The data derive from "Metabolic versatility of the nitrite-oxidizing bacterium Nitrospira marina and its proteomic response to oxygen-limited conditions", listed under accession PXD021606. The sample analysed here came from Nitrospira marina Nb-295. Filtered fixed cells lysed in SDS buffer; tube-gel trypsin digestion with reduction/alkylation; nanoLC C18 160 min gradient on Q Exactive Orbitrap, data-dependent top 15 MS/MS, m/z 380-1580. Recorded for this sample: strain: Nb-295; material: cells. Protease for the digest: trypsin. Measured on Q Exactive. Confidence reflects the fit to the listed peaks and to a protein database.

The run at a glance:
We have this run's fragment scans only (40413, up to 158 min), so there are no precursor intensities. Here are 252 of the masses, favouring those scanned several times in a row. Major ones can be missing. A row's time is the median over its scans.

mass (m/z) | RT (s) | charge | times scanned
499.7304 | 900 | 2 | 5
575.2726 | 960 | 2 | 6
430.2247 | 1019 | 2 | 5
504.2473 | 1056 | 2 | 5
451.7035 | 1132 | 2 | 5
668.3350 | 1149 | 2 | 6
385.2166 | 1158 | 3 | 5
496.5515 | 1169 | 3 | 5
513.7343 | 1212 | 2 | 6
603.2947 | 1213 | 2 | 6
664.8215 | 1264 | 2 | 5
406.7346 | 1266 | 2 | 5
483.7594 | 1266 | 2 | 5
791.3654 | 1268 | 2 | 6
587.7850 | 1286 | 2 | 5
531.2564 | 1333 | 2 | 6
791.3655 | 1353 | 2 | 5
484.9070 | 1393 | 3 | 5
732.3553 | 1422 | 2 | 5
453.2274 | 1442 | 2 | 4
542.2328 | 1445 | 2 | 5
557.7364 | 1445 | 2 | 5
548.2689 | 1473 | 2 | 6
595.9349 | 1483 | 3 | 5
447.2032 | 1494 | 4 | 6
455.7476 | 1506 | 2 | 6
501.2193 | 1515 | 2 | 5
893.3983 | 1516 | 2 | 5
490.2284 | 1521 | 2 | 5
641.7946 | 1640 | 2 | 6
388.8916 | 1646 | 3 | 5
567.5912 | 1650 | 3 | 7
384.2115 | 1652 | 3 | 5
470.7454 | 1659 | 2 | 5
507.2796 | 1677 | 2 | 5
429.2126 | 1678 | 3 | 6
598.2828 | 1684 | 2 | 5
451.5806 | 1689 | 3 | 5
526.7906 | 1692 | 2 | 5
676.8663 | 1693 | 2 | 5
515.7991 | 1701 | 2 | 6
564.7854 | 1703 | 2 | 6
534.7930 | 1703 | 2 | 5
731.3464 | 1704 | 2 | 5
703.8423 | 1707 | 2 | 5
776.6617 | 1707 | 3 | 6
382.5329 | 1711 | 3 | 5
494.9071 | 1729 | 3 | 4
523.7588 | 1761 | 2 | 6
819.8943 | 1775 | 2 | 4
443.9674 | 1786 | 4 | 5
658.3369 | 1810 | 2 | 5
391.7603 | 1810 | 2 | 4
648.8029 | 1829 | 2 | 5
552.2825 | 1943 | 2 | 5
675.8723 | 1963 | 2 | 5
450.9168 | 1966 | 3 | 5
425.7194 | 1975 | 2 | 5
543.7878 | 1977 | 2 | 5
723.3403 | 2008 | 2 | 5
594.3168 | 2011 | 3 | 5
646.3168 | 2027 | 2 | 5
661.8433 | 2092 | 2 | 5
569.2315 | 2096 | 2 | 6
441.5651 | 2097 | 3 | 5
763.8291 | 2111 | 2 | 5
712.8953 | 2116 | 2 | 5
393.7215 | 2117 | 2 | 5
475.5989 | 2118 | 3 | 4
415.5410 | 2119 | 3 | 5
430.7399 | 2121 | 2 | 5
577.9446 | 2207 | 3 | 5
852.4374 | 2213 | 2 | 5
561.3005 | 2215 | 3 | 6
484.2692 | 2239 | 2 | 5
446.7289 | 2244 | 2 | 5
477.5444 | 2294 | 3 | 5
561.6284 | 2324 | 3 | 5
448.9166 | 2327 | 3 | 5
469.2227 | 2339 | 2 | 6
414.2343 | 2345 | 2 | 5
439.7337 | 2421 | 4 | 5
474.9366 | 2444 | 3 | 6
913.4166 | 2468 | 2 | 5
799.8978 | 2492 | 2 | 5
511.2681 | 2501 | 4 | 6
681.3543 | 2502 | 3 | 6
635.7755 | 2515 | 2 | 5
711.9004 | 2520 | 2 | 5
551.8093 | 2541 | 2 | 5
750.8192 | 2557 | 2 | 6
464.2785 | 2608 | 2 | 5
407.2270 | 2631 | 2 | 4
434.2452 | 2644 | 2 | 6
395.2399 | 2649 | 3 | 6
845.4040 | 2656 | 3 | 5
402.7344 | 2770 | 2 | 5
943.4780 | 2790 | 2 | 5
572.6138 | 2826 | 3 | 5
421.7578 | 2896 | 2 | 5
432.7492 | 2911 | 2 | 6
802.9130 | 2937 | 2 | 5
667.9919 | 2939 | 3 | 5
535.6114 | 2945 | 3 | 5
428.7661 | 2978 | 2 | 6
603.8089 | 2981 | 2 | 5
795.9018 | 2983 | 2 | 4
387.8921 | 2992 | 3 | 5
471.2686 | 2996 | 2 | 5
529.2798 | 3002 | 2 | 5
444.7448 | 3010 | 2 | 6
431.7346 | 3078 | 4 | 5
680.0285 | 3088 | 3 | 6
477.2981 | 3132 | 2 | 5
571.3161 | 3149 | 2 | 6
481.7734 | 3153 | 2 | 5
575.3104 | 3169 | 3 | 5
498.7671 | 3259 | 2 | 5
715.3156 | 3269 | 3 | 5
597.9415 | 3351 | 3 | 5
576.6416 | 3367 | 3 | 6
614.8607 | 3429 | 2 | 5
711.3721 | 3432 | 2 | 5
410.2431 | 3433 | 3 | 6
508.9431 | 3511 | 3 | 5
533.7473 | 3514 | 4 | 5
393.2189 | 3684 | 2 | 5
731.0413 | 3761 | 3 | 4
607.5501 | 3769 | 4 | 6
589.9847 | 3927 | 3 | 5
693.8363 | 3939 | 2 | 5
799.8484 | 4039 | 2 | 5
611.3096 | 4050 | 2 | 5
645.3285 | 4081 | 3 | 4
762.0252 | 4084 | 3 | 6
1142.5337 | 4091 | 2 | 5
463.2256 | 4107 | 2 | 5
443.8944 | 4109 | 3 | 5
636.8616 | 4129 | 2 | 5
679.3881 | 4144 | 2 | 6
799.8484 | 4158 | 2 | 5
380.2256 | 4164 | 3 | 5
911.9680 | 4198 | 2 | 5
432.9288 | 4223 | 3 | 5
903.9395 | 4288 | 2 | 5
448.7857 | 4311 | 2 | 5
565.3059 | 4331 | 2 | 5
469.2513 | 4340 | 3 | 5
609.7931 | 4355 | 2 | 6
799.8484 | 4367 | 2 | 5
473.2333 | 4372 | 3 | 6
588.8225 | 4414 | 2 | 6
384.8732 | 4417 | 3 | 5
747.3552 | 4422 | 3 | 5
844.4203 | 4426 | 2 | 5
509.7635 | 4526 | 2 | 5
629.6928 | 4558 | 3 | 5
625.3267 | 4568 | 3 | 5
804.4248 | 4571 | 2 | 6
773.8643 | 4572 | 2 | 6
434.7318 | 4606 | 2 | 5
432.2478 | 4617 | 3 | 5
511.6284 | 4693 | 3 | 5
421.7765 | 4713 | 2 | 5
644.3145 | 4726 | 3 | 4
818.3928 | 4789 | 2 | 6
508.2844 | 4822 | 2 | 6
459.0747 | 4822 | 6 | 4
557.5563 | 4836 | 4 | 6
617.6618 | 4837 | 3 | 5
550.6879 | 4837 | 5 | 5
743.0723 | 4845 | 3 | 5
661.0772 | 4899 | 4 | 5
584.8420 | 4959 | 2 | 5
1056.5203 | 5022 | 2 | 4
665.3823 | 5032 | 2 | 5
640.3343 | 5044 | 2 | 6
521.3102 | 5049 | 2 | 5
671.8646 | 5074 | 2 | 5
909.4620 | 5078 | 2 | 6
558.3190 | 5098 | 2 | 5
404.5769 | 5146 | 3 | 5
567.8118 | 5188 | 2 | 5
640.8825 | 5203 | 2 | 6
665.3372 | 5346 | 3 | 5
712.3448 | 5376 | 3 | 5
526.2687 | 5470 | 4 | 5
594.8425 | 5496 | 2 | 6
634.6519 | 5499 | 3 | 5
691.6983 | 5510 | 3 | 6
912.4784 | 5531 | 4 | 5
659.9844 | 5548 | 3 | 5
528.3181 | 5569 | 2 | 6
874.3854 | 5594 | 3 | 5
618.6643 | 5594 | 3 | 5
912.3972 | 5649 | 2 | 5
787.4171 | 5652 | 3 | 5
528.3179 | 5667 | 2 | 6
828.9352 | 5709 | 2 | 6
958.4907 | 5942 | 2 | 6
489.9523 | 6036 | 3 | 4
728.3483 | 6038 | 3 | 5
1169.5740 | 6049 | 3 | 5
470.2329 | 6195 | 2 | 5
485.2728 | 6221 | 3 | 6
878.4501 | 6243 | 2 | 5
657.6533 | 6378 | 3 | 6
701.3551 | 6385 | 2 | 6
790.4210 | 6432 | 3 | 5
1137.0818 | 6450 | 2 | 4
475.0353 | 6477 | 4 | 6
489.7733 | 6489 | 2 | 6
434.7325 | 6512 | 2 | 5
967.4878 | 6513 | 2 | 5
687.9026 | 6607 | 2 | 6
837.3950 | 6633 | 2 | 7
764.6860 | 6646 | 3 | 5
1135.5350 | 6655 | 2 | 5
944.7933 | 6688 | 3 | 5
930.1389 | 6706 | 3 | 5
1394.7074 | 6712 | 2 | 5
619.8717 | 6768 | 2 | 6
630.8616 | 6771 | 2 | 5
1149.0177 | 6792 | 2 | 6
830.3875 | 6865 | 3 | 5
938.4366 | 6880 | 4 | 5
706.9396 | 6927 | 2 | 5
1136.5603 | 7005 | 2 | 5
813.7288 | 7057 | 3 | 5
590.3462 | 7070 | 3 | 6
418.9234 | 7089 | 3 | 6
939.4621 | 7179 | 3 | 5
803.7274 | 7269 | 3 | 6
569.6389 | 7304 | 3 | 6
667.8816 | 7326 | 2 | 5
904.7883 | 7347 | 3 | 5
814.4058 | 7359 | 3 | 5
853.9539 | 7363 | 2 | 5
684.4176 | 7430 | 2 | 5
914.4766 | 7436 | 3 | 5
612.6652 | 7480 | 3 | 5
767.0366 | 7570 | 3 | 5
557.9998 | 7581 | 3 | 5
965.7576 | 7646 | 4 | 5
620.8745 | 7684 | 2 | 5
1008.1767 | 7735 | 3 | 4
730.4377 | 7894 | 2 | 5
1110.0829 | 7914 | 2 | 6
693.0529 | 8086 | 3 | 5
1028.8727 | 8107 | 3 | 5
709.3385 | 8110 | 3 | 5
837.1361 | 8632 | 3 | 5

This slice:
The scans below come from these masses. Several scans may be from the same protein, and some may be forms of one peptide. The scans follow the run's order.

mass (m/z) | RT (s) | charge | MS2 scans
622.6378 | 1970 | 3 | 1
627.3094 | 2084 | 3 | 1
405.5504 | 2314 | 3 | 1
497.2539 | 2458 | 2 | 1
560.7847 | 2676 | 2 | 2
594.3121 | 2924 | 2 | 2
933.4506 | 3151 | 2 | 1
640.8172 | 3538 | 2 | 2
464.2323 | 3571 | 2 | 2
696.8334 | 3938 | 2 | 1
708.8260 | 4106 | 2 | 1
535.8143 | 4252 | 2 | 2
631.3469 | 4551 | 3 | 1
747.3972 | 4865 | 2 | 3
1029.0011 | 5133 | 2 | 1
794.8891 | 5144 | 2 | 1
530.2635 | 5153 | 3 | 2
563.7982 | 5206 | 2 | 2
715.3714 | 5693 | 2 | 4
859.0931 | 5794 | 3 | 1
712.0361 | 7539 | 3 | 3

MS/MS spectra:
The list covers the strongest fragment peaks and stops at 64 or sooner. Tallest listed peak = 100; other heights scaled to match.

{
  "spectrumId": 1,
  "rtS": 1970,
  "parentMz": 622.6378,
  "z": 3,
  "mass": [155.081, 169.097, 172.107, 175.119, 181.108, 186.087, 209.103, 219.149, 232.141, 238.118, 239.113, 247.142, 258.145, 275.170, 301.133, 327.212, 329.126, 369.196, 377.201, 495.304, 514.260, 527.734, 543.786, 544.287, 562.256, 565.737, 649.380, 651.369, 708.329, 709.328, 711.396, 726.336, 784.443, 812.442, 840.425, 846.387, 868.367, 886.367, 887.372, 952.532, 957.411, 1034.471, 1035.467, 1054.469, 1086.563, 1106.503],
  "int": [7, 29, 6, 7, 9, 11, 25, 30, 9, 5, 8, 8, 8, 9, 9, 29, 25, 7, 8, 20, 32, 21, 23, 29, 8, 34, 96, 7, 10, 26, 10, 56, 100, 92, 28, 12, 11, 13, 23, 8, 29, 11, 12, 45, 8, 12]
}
Suggested sequence: GIRPAPGYPAC[Carbamidomethyl]PDHTEK
Match confidence: 0.99
Next best: none
From: Methionine synthase (metH, A0A0K2GCU2, Nitrospira moscoviensis)
Interpreted peaks: 377.201 [y3+] | 514.260 [y4+] | 726.336 [y6+] | 886.367 [y7+] | 957.411 [y8+] | 1054.469 [y9+] | 527.734 [y9++] | 327.212 [b3+] | 495.304 [b5+] | 649.380 [b7+] | 812.442 [b8+] | 258.145 [y2-H2O+] | 708.329 [y6-H2O+] | 709.328 [y6-NH3+] | 868.367 [y7-H2O+] | 784.443 [a8+] | 155.081 [internal PG] | 169.097 [internal PA] | 239.113 [internal HT] | 329.126 [internal PAC[Carbamidomethyl]]

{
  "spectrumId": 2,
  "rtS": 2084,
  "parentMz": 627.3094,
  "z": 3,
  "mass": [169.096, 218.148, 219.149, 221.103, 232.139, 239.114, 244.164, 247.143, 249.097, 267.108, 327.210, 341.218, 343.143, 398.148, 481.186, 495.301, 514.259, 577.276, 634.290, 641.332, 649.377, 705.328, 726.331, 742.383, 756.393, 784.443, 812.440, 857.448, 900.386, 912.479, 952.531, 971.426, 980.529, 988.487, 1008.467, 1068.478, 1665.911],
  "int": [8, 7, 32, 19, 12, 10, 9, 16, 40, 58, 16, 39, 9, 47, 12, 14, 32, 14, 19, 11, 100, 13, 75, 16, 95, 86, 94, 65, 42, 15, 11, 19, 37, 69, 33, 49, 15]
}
Compared with scan 1, this peptide measures about 14.01 Da heavier. The peaks in common include scan 1's b3+, b5+, b7+, b8+, y4+ and y6+. Moved by the same mass: scan 1's y7+ to 900.386, y8+ to 971.426, y9+ to 1068.478.
Suggested sequence: GIRPAPGYPAC[Propionamide]PDHTEK
Match confidence: 0.90
Next best: none
From: Methionine synthase (metH, A0A0K2GCU2, Nitrospira moscoviensis)
Interpreted peaks: 514.259 [y4+] | 726.331 [y6+] | 900.386 [y7+] | 971.426 [y8+] | 1068.478 [y9+] | 327.210 [b3+] | 495.301 [b5+] | 649.377 [b7+] | 812.440 [b8+] | 980.529 [b10+] | 784.443 [a8+] | 952.531 [a10+] | 343.143 [internal PAC[Propionamide]]

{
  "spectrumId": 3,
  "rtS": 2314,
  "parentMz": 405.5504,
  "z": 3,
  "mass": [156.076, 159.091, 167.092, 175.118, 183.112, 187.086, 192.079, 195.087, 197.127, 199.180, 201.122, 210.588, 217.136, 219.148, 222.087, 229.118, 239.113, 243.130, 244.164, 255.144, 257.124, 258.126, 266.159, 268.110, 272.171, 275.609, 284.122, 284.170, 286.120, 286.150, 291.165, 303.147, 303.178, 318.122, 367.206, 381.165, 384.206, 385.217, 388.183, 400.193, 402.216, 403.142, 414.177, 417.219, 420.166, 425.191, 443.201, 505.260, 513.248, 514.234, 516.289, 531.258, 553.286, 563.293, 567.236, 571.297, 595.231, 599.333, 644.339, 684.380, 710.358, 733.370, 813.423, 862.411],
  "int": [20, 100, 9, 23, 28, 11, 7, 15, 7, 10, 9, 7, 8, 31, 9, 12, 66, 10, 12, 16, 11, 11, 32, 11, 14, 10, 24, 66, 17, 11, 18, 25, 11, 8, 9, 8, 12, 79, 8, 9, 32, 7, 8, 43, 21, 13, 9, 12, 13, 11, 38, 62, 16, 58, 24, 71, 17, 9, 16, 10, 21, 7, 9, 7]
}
Suggested sequence: C[Carbamidomethyl]K[Methyl]VEIWTHK
Match confidence: 0.90
Next best: none
From: Putative pterin-4-alpha-carbinolamine dehydratase (NITMOv2_0037, A0A0K2G692, Nitrospira moscoviensis)
Interpreted peaks: 284.170 [y2+] | 385.217 [y3+] | 571.297 [y4+] | 286.150 [y4++] | 684.380 [y5+] | 813.423 [y6+] | 303.147 [b2+] | 402.216 [b3+] | 531.258 [b4+] | 644.339 [b5+] | 266.159 [y2-H2O+] | 367.206 [y3-H2O+] | 553.286 [y4-H2O+] | 286.120 [b2-NH3+] | 384.206 [b3-H2O+] | 513.248 [b4-H2O+] | 514.234 [b4-NH3+] | 257.124 [b4-H2O++] | 201.122 [internal VE-CO] | 229.118 [internal VE] | 239.113 [internal TH] | 425.191 [internal WTH] | 159.091 [immonium W]

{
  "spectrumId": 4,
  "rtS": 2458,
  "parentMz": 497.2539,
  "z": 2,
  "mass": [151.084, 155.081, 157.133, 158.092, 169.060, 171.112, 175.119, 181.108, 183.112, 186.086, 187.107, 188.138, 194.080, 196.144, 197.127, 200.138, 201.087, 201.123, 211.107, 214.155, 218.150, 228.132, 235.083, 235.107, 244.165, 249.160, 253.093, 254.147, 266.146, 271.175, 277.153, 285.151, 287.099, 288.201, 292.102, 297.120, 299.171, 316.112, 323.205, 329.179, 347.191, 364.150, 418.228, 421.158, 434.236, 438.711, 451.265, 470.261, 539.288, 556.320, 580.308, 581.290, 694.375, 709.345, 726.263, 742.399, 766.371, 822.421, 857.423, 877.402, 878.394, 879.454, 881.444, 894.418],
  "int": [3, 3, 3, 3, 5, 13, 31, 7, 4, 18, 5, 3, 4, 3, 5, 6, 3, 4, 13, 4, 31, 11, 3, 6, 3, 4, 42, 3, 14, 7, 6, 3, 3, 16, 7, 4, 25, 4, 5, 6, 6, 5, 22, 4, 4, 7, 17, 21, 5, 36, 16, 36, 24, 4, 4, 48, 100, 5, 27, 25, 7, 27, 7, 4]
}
Suggested sequence: VQGEEYLR
Match confidence: 0.99
Next best: none
From: NAD-dependent epimerase/dehydratase (NSPZN2_10139, A0ABM8QCR7, Nitrospira defluvii)
Interpreted peaks: 175.119 [y1+] | 288.201 [y2+] | 451.265 [y3+] | 580.308 [y4+] | 709.345 [y5+] | 766.371 [y6+] | 894.418 [y7+] | 228.132 [b2+] | 285.151 [b3+] | 158.092 [y1-NH3+] | 271.175 [y2-NH3+] | 434.236 [y3-NH3+] | 877.402 [y7-NH3+] | 438.711 [y7-H2O++] | 211.107 [b2-NH3+] | 200.138 [a2+] | 316.112 [internal GEE]

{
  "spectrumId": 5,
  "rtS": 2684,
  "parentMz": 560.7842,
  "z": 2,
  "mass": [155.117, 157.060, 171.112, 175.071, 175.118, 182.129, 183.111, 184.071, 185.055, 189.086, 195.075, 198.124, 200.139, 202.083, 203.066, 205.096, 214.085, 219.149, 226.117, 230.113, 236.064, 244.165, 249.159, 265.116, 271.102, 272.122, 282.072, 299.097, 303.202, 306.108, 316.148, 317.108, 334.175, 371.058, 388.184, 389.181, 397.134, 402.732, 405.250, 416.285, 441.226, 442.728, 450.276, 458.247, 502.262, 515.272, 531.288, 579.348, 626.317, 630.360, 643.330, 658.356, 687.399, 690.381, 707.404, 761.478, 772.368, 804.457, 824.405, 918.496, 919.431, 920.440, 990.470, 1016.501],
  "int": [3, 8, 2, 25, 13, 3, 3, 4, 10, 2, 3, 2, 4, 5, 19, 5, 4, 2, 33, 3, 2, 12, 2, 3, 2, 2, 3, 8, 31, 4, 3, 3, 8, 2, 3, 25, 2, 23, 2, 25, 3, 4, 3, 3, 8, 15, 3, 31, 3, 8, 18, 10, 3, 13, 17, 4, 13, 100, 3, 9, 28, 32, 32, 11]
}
Suggested sequence: DSNPQYLGVK
Match confidence: 0.99
Next best: none
From: Large ribosomal subunit protein bL27 (rpmA, A0A0K2G8Y6, Nitrospira moscoviensis)
Interpreted peaks: 303.202 [y3+] | 416.285 [y4+] | 579.348 [y5+] | 707.404 [y6+] | 804.457 [y7+] | 402.732 [y7++] | 918.496 [y8+] | 203.066 [b2+] | 317.108 [b3+] | 690.381 [y6-NH3+] | 185.055 [b2-H2O+] | 299.097 [b3-H2O+] | 397.134 [b4-NH3+] | 175.071 [a2+] | 171.112 [internal LG] | 184.071 [internal SN-H2O] | 198.124 [internal PQ-CO] | 202.083 [internal SN] | 226.117 [internal PQ] | 334.175 [internal YLG] | 389.181 [internal PQY] | 502.262 [internal PQYL] | 658.356 [internal PQYLGV]

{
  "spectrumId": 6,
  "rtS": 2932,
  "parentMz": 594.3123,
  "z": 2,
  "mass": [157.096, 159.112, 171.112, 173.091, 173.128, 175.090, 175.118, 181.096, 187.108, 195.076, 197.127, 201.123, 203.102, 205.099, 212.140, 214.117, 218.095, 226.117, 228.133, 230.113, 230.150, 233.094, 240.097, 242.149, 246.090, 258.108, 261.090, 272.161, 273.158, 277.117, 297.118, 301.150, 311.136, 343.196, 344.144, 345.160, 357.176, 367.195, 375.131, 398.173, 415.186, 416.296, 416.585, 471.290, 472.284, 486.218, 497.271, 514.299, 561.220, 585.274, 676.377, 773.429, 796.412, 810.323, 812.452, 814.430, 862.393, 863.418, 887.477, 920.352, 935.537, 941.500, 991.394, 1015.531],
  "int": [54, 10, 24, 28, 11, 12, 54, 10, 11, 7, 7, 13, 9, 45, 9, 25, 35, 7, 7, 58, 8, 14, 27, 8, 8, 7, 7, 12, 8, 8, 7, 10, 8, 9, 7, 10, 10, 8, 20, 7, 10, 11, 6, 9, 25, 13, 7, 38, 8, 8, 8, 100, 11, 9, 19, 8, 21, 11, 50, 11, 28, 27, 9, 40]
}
Suggested sequence: TAGANPMEIKR
Match confidence: 0.99
Next best: none
From: Chaperonin GroEL (groEL, A0A0K2G9S5, Nitrospira moscoviensis)
Interpreted peaks: 175.118 [y1+] | 416.296 [y3+] | 676.377 [y5+] | 773.429 [y6+] | 887.477 [y7+] | 1015.531 [y9+] | 173.091 [b2+] | 230.113 [b3+] | 301.150 [b4+]

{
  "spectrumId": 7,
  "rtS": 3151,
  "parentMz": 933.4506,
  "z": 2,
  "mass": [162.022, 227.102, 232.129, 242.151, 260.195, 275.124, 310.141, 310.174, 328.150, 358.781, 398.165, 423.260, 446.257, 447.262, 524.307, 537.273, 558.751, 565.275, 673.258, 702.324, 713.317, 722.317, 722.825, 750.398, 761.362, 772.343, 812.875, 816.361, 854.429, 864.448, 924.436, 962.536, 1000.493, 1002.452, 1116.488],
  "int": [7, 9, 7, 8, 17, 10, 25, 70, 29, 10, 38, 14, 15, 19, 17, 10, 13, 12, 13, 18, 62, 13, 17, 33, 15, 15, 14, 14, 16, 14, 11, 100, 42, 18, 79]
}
Suggested sequence: none found

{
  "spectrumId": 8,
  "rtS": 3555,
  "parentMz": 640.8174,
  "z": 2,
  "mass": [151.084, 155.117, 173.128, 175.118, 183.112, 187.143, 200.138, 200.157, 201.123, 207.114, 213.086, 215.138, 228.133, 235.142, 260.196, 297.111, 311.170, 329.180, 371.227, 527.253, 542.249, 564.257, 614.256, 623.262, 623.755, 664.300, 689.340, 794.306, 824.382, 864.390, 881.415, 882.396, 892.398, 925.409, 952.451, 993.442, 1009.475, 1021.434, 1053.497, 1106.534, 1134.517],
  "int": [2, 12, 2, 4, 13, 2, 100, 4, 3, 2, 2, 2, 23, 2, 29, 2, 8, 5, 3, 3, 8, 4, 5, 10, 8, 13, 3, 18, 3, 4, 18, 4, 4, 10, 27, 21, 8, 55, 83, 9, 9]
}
Suggested sequence: unassigned

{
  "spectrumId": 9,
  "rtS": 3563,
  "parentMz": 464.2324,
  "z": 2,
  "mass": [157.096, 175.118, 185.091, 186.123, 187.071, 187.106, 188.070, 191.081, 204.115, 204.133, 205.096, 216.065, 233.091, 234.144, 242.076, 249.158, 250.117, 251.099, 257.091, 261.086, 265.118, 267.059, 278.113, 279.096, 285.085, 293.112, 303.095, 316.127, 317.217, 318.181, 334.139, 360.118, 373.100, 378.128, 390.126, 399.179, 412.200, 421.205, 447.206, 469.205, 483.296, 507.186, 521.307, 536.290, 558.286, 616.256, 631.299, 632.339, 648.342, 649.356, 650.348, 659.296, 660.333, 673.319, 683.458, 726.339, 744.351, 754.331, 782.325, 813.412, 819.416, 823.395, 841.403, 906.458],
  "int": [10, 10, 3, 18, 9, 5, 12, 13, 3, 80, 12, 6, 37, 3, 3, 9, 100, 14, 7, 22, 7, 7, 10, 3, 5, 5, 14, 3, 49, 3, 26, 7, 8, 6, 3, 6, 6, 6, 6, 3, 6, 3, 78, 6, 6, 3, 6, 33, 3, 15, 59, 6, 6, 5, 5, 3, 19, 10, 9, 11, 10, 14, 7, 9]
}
Suggested sequence: NYEGFLGK
Match confidence: 0.85
Next best: other (prob. 0.15)
From: Protein translocase subunit SecY (secY, A0A0K2G9W1, Nitrospira moscoviensis)
Interpreted peaks: 204.133 [y2+] | 317.217 [y3+] | 521.307 [y5+] | 650.348 [y6+] | 813.412 [y7+] | 278.113 [b2+] | 186.123 [y2-H2O+] | 187.106 [y2-NH3+] | 632.339 [y6-H2O+] | 261.086 [b2-NH3+] | 390.126 [b3-NH3+] | 250.117 [a2+] | 187.071 [internal EG] | 205.096 [internal GF] | 265.118 [internal YE-CO] | 293.112 [internal YE] | 316.127 [internal EGF-H2O] | 318.181 [internal GFL] | 334.139 [internal EGF]

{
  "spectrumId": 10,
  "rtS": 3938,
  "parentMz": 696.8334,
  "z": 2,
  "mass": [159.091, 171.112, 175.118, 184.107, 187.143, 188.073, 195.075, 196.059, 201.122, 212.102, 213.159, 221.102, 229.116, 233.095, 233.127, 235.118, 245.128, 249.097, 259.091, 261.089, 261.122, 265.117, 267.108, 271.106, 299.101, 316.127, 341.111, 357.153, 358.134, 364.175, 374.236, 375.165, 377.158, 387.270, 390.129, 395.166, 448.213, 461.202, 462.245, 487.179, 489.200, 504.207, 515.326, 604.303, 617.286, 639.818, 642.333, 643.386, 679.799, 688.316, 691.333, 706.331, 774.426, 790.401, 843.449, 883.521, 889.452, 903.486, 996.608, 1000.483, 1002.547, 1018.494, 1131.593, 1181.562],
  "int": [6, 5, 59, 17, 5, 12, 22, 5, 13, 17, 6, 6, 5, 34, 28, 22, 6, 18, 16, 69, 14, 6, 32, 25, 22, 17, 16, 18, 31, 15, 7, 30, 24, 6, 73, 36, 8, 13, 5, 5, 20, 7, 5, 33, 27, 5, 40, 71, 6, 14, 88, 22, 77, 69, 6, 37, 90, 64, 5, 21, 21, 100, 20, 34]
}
Suggested sequence: NPYEN[Deamidated]MGAQLVR
Match confidence: 0.99
Next best: none
From: Chaperonin GroEL (groEL, A0A0K2G9S5, Nitrospira moscoviensis)
Interpreted peaks: 175.118 [y1+] | 387.270 [y3+] | 515.326 [y4+] | 643.386 [y6+] | 774.426 [y7+] | 889.452 [y8+] | 1018.494 [y9+] | 1181.562 [y10+] | 212.102 [b2+] | 375.165 [b3+] | 504.207 [b4+] | 1000.483 [y9-H2O+] | 195.075 [b2-NH3+] | 357.153 [b3-H2O+] | 487.179 [b4-NH3+] | 184.107 [a2+] | 688.316 [prec-NH3++]

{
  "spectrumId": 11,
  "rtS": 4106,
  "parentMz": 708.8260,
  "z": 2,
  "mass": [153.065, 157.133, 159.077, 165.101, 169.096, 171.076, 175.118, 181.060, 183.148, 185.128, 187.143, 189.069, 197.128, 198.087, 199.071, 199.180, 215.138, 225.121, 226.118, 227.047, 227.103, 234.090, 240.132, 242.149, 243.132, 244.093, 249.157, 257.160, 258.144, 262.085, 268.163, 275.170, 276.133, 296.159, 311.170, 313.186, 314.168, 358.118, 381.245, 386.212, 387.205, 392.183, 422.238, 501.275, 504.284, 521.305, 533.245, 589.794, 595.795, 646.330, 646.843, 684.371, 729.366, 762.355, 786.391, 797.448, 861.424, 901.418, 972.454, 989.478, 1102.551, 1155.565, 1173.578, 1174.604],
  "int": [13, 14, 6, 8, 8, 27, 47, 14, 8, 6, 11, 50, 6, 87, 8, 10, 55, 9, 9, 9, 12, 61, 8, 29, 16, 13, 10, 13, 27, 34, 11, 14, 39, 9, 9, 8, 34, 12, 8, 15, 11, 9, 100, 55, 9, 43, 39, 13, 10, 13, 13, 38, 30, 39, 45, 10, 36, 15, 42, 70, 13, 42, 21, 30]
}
Suggested sequence: C[Carbamidomethyl]TNEDLYVFQK
Match confidence: 0.99
Next best: none
From: NADH-quinone oxidoreductase (nuoG, D8PAX3, Nitrospira defluvii)
Interpreted peaks: 275.170 [y2+] | 422.238 [y3+] | 521.305 [y4+] | 684.371 [y5+] | 797.448 [y6+] | 1155.565 [y9+] | 262.085 [b2+] | 257.160 [y2-H2O+] | 258.144 [y2-NH3+] | 504.284 [y4-NH3+] | 358.118 [b3-H2O+] | 234.090 [a2+] | 392.183 [internal DLY]

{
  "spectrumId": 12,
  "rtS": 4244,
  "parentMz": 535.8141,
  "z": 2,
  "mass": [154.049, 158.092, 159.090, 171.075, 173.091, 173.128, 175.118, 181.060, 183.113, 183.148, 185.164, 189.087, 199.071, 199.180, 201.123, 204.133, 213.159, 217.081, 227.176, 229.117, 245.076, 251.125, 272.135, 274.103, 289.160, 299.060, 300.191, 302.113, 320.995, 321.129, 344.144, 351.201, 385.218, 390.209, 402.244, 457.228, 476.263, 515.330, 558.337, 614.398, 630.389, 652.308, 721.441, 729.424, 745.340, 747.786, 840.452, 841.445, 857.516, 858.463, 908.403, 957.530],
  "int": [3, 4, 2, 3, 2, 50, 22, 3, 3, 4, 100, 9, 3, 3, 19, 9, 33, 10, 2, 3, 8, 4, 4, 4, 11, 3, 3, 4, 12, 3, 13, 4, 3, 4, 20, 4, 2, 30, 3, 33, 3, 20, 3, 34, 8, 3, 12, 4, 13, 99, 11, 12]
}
Suggested sequence: LVEDVLLNR
Match confidence: 0.99
Next best: none
From: Methionine synthase (metH, A0A0K2GCU2, Nitrospira moscoviensis)
Interpreted peaks: 175.118 [y1+] | 289.160 [y2+] | 402.244 [y3+] | 515.330 [y4+] | 614.398 [y5+] | 729.424 [y6+] | 858.463 [y7+] | 957.530 [y8+] | 213.159 [b2+] | 457.228 [b4+] | 158.092 [y1-NH3+] | 272.135 [y2-NH3+] | 385.218 [y3-NH3+] | 840.452 [y7-H2O+] | 841.445 [y7-NH3+] | 185.164 [a2+] | 199.180 [internal LL-CO] | 201.123 [internal VE-CO] | 217.081 [internal ED-CO] | 227.176 [internal LL] | 229.117 [internal VE] | 245.076 [internal ED] | 344.144 [internal VED]

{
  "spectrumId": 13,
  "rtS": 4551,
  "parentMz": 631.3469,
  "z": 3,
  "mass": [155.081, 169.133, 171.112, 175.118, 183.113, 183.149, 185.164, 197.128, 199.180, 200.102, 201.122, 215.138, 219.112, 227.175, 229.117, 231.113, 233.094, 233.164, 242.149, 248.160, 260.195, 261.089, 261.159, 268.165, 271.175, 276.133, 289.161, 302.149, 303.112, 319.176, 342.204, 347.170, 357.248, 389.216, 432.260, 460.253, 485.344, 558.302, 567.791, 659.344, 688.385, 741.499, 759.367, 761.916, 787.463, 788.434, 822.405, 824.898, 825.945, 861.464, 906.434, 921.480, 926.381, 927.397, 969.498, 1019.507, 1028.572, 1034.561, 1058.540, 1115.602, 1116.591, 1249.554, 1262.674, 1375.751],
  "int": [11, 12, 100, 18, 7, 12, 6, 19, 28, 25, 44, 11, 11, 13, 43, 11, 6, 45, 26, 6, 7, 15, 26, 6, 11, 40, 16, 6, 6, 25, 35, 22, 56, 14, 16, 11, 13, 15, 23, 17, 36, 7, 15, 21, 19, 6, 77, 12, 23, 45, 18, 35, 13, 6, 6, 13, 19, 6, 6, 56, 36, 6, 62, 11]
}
Suggested sequence: GIAGAFLFSGDDQKKPIK
Match confidence: 0.99
Next best: none
From: ABC transporter ATP-binding protein (NSPZN2_30307, A0ABN7LND4, Nitrospira defluvii)
Interpreted peaks: 260.195 [y2+] | 357.248 [y3+] | 485.344 [y4+] | 741.499 [y6+] | 1028.572 [y9+] | 1115.602 [y10+] | 558.302 [y10++] | 1262.674 [y11+] | 1375.751 [y12+] | 688.385 [y12++] | 761.916 [y13++] | 825.945 [y15++] | 861.464 [y16++] | 171.112 [b2+] | 242.149 [b3+] | 921.480 [b10+] | 788.434 [y14-H2O++] | 200.102 [internal AGA] | 276.133 [internal GAF] | 347.170 [internal AGAF] | 389.216 [internal GAFL]

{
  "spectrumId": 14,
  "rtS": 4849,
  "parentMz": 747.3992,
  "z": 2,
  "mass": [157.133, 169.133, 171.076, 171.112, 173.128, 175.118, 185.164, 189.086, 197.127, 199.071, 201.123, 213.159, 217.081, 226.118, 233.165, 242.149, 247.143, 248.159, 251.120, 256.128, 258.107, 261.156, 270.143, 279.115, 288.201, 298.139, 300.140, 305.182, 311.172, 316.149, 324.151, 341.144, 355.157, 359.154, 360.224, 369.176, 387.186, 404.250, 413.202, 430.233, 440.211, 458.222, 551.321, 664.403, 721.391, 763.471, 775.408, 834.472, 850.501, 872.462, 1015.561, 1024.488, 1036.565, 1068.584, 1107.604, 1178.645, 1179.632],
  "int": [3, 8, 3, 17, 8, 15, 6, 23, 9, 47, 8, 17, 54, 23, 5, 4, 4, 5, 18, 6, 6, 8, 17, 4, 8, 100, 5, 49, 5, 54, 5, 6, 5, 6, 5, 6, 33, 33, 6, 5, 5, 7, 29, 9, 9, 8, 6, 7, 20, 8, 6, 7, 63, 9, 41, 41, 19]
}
Suggested sequence: no reliable match

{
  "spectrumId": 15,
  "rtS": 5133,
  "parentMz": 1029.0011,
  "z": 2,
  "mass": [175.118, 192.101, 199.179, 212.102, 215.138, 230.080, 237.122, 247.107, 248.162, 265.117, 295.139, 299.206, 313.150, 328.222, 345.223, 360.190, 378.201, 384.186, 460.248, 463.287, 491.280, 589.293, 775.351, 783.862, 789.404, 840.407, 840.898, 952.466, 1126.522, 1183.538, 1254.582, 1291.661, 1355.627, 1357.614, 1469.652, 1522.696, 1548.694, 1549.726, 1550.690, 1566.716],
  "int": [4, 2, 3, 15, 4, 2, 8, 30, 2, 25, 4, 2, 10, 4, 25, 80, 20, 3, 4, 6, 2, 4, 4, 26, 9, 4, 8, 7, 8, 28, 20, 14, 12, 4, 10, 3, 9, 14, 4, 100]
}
Suggested sequence: YTILPNTAGC[Propionamide]YTVEDAVR
Match confidence: 0.90
Next best: none
From: Thiazole synthase (thiG, A0A0K2GH65, Nitrospira moscoviensis)
Interpreted peaks: 175.118 [y1+] | 345.223 [y3+] | 460.248 [y4+] | 589.293 [y5+] | 789.404 [y7+] | 952.466 [y8+] | 1126.522 [y9+] | 1183.538 [y10+] | 1254.582 [y11+] | 1355.627 [y12+] | 1469.652 [y13+] | 1566.716 [y14+] | 783.862 [y14++] | 840.407 [y15++] | 265.117 [b2+] | 378.201 [b3+] | 491.280 [b4+] | 1548.694 [y14-H2O+] | 775.351 [y14-NH3++] | 247.107 [b2-H2O+] | 360.190 [b3-H2O+] | 237.122 [a2+] | 463.287 [a4+] | 212.102 [internal PN] | 215.138 [internal TI] | 295.139 [internal PNT-H2O] | 313.150 [internal PNT] | 328.222 [internal TIL] | 384.186 [internal PNTA]

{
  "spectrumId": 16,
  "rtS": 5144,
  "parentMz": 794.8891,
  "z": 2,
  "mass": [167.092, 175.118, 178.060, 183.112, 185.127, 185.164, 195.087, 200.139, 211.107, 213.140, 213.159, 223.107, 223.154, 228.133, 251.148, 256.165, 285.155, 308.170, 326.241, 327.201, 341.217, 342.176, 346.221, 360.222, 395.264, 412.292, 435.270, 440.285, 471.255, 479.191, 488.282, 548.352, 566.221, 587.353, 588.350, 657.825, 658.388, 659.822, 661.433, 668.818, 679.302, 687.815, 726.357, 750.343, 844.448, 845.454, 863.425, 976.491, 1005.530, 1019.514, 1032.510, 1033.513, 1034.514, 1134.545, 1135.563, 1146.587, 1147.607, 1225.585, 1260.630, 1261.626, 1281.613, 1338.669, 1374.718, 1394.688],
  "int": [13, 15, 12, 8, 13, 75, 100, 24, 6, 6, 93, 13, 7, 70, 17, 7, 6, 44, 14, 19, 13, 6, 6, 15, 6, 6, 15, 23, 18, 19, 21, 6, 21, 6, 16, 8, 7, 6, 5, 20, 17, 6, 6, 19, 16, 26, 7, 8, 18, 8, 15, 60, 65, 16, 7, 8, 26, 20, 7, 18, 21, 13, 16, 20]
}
Suggested sequence: GHLFDAVVALSGC[Carbamidomethyl]DK
Match confidence: 0.99
Next best: none
From: Dihydroxy-acid dehydratase (ilvD, A0A0K2GGT9, Nitrospira moscoviensis)
Interpreted peaks: 479.191 [y4+] | 566.221 [y5+] | 679.302 [y6+] | 750.343 [y7+] | 1019.514 [y10+] | 1134.545 [y11+] | 1281.613 [y12+] | 1394.688 [y13+] | 195.087 [b2+] | 308.170 [b3+] | 167.092 [a2+] | 341.217 [internal AVVA]

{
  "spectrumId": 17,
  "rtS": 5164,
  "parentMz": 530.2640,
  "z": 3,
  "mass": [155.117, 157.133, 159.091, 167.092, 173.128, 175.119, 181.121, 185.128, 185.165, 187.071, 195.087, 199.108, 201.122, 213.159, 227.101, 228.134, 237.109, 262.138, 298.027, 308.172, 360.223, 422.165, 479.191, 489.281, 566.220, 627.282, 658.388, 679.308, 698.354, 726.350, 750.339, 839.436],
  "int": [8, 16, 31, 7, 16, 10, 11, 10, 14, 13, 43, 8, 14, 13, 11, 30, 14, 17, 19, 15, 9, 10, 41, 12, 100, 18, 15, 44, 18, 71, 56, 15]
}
The same neutral mass as scan 16, at another charge and at about the same time. Shared peaks include that scan's b2+, b3+, y4+, y5+, y6+ and y7+.
Suggested sequence: GHLFDAVVALSGC[Carbamidomethyl]DK
Match confidence: 0.99
Next best: none
From: Dihydroxy-acid dehydratase (ilvD, A0A0K2GGT9, Nitrospira moscoviensis)
Interpreted peaks: 262.138 [y2+] | 422.165 [y3+] | 479.191 [y4+] | 566.220 [y5+] | 679.308 [y6+] | 750.339 [y7+] | 195.087 [b2+] | 308.172 [b3+] | 839.436 [b8+] | 167.092 [a2+] | 157.133 [internal AL-CO] | 173.128 [internal LS-CO] | 185.128 [internal AL] | 187.071 [internal DA] | 201.122 [internal LS]

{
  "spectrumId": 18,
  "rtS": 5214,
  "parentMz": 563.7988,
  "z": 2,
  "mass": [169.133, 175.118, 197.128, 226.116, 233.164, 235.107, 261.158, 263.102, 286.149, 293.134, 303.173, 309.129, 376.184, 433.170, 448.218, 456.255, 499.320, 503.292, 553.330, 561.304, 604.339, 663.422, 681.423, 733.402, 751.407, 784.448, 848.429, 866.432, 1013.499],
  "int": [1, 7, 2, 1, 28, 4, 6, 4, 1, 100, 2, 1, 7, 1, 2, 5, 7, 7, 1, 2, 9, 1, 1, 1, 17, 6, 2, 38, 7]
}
Suggested sequence: LFDFTSIQR
Match confidence: 0.99
Next best: none
From: Aminoglycoside phosphotransferase (NSPZN2_30104, A0ABM8RF14, Nitrospira defluvii)
Interpreted peaks: 175.118 [y1+] | 303.173 [y2+] | 503.292 [y4+] | 604.339 [y5+] | 751.407 [y6+] | 866.432 [y7+] | 1013.499 [y8+] | 261.158 [b2+] | 376.184 [b3+] | 286.149 [y2-NH3+] | 733.402 [y6-H2O+] | 848.429 [y7-H2O+] | 233.164 [a2+] | 235.107 [internal FD-CO] | 263.102 [internal FD]

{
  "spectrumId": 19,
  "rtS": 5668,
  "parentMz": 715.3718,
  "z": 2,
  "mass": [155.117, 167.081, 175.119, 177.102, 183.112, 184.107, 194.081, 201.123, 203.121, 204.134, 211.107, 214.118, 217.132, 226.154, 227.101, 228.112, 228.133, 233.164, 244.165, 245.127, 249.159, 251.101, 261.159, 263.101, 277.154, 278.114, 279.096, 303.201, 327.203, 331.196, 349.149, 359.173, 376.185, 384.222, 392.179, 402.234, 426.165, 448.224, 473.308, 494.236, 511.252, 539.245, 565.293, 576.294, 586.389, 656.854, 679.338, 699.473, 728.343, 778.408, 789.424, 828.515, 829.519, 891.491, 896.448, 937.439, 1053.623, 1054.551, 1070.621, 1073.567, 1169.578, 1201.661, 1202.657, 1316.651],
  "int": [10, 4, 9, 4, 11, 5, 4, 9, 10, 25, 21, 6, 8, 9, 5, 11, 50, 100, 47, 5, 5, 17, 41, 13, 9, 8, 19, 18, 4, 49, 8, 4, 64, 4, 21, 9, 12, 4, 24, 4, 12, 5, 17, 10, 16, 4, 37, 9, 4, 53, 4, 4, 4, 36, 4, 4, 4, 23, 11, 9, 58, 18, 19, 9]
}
Suggested sequence: no peptide assigned

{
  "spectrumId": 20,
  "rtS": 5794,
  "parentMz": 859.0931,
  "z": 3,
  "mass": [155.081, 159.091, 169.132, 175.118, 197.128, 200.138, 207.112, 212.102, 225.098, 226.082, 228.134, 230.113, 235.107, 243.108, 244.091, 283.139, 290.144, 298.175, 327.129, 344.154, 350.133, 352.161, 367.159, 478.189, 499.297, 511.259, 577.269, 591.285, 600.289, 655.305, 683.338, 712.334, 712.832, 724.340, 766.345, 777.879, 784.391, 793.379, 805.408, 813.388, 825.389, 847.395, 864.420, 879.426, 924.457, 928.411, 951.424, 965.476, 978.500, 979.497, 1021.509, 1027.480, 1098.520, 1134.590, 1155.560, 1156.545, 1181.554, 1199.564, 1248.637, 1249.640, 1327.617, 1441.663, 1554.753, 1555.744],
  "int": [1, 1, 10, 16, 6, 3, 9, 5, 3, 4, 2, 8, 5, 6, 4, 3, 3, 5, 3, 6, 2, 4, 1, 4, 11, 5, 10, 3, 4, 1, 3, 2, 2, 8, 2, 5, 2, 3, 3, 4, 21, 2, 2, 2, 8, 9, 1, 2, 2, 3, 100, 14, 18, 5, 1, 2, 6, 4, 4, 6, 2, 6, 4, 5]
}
Suggested sequence: AYDQVVHDVATQNLPVTFC[Propionamide]IDR
Match confidence: 0.70
Next best: other (prob. 0.30)
From: 1-deoxy-D-xylulose-5-phosphate synthase (dxs, D8PBM6, Nitrospira defluvii), if the peptide is right
Interpreted peaks: 175.118 [y1+] | 290.144 [y2+] | 724.340 [y5+] | 825.389 [y6+] | 924.457 [y7+] | 1021.509 [y8+] | 511.259 [y8++] | 1134.590 [y9+] | 1248.637 [y10+] | 235.107 [b2+] | 350.133 [b3+] | 478.189 [b4+] | 813.388 [b7+] | 928.411 [b8+] | 1027.480 [b9+] | 1098.520 [b10+] | 1199.564 [b11+] | 600.289 [b11++] | 1327.617 [b12+] | 1441.663 [b13+] | 1554.753 [b14+] | 777.879 [b14++] | 1181.554 [b11-H2O+] | 591.285 [b11-H2O++] | 655.305 [b12-H2O++] | 712.334 [b13-H2O++] | 207.112 [a2+] | 169.132 [internal PV-CO] | 197.128 [internal PV] | 200.138 [internal QV-CO] | 212.102 [internal TQ-H2O] | 228.134 [internal QV] | 230.113 [internal TQ] | 243.108 [internal QN] | 244.091 [internal DQ] | 298.175 [internal PVT] | 344.154 [internal TQN] | 352.161 [internal VHD] | 712.832 [b13-H2O++ isotope] | 1249.640 [y10+ isotope] | 1555.744 [b14+ isotope]

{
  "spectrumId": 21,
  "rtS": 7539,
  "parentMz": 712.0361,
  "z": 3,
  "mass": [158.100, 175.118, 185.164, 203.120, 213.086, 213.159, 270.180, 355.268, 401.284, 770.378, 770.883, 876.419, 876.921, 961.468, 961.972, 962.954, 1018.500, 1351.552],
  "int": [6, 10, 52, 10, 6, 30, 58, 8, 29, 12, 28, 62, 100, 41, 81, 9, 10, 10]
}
Suggested sequence: VIGLPDWYIEQGPQDLLR with a sodium ion in place of a proton (+21.982 Da) (unlocalised)
Match confidence: 0.25
Next best: VLGLPDWYIEQGPQDLLR + a sodium ion in place of a proton (+21.982 Da) (site open) (prob. 0.15); other (prob. 0.60)
From: 1-deoxy-D-xylulose-5-phosphate synthase (dxs, D8PBM6, Nitrospira defluvii), if the peptide is right
Interpreted peaks, taking the likeliest candidate: 175.118 [y1+] | 401.284 [y3+] | 770.378 [y12++] | 876.419 [y14++] | 961.468 [y16++] | 213.159 [b2+] | 270.180 [b3+] | 185.164 [a2+] | 213.086 [internal PD] | 876.921 [y14++ isotope] | 961.972 [y16++ isotope]

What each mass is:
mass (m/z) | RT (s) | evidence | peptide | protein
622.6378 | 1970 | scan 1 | GIRPAPGYPAC[Carbamidomethyl]PDHTEK | metH
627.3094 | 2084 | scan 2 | GIRPAPGYPAC[Propionamide]PDHTEK | metH
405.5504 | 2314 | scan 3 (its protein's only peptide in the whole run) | C[Carbamidomethyl]K[Methyl]VEIWTHK | Putative pterin-4-alpha-carbinolamine dehydratase (A0A0K2G692) (rests on one peptide)
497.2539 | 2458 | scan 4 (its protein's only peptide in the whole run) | VQGEEYLR | NAD-dependent epimerase/dehydratase (A0ABM8QCR7) (rests on one peptide)
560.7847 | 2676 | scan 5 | DSNPQYLGVK | rpmA
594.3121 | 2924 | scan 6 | TAGANPMEIKR | groEL
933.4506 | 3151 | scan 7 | unknown | -
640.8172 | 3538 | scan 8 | unknown | -
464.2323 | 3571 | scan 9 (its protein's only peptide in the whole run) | NYEGFLGK | secY (rests on one peptide)
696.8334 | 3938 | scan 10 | NPYEN[Deamidated]MGAQLVR | groEL
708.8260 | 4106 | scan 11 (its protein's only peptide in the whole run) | C[Carbamidomethyl]TNEDLYVFQK | nuoG (rests on one peptide)
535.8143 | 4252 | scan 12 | LVEDVLLNR | metH
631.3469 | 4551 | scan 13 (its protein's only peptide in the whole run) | GIAGAFLFSGDDQKKPIK | ABC transporter ATP-binding protein (A0ABN7LND4) (rests on one peptide)
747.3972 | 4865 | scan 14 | unknown | -
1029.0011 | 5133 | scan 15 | YTILPNTAGC[Propionamide]YTVEDAVR | thiG
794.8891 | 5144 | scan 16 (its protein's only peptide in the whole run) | GHLFDAVVALSGC[Carbamidomethyl]DK | ilvD (rests on one peptide)
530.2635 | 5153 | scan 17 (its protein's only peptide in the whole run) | GHLFDAVVALSGC[Carbamidomethyl]DK | ilvD (rests on one peptide)
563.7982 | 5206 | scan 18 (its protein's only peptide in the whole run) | LFDFTSIQR | Aminoglycoside phosphotransferase (A0ABM8RF14) (rests on one peptide)
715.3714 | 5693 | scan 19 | unknown | -
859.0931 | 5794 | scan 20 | AYDQVVHDVATQNLPVTFC[Propionamide]IDR (uncertain) | dxs, if the peptide is right
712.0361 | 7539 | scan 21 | VIGLPDWYIEQGPQDLLR and a sodium ion in place of a proton (+21.982 Da), position not fixed by the fragments (only a guess) | dxs, if the peptide is right

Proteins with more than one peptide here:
- Scans 1, 2 and 12: 2 peptides of Methionine synthase (metH, A0A0K2GCU2, Nitrospira moscoviensis). These scans cover residues 619-627 and 1136-1152 of its 1232 residues.
- Scans 6 and 10: 2 peptides of Chaperonin GroEL (groEL, A0A0K2G9S5, Nitrospira moscoviensis). These scans cover residues 63-74 and 107-117 of its 545 residues.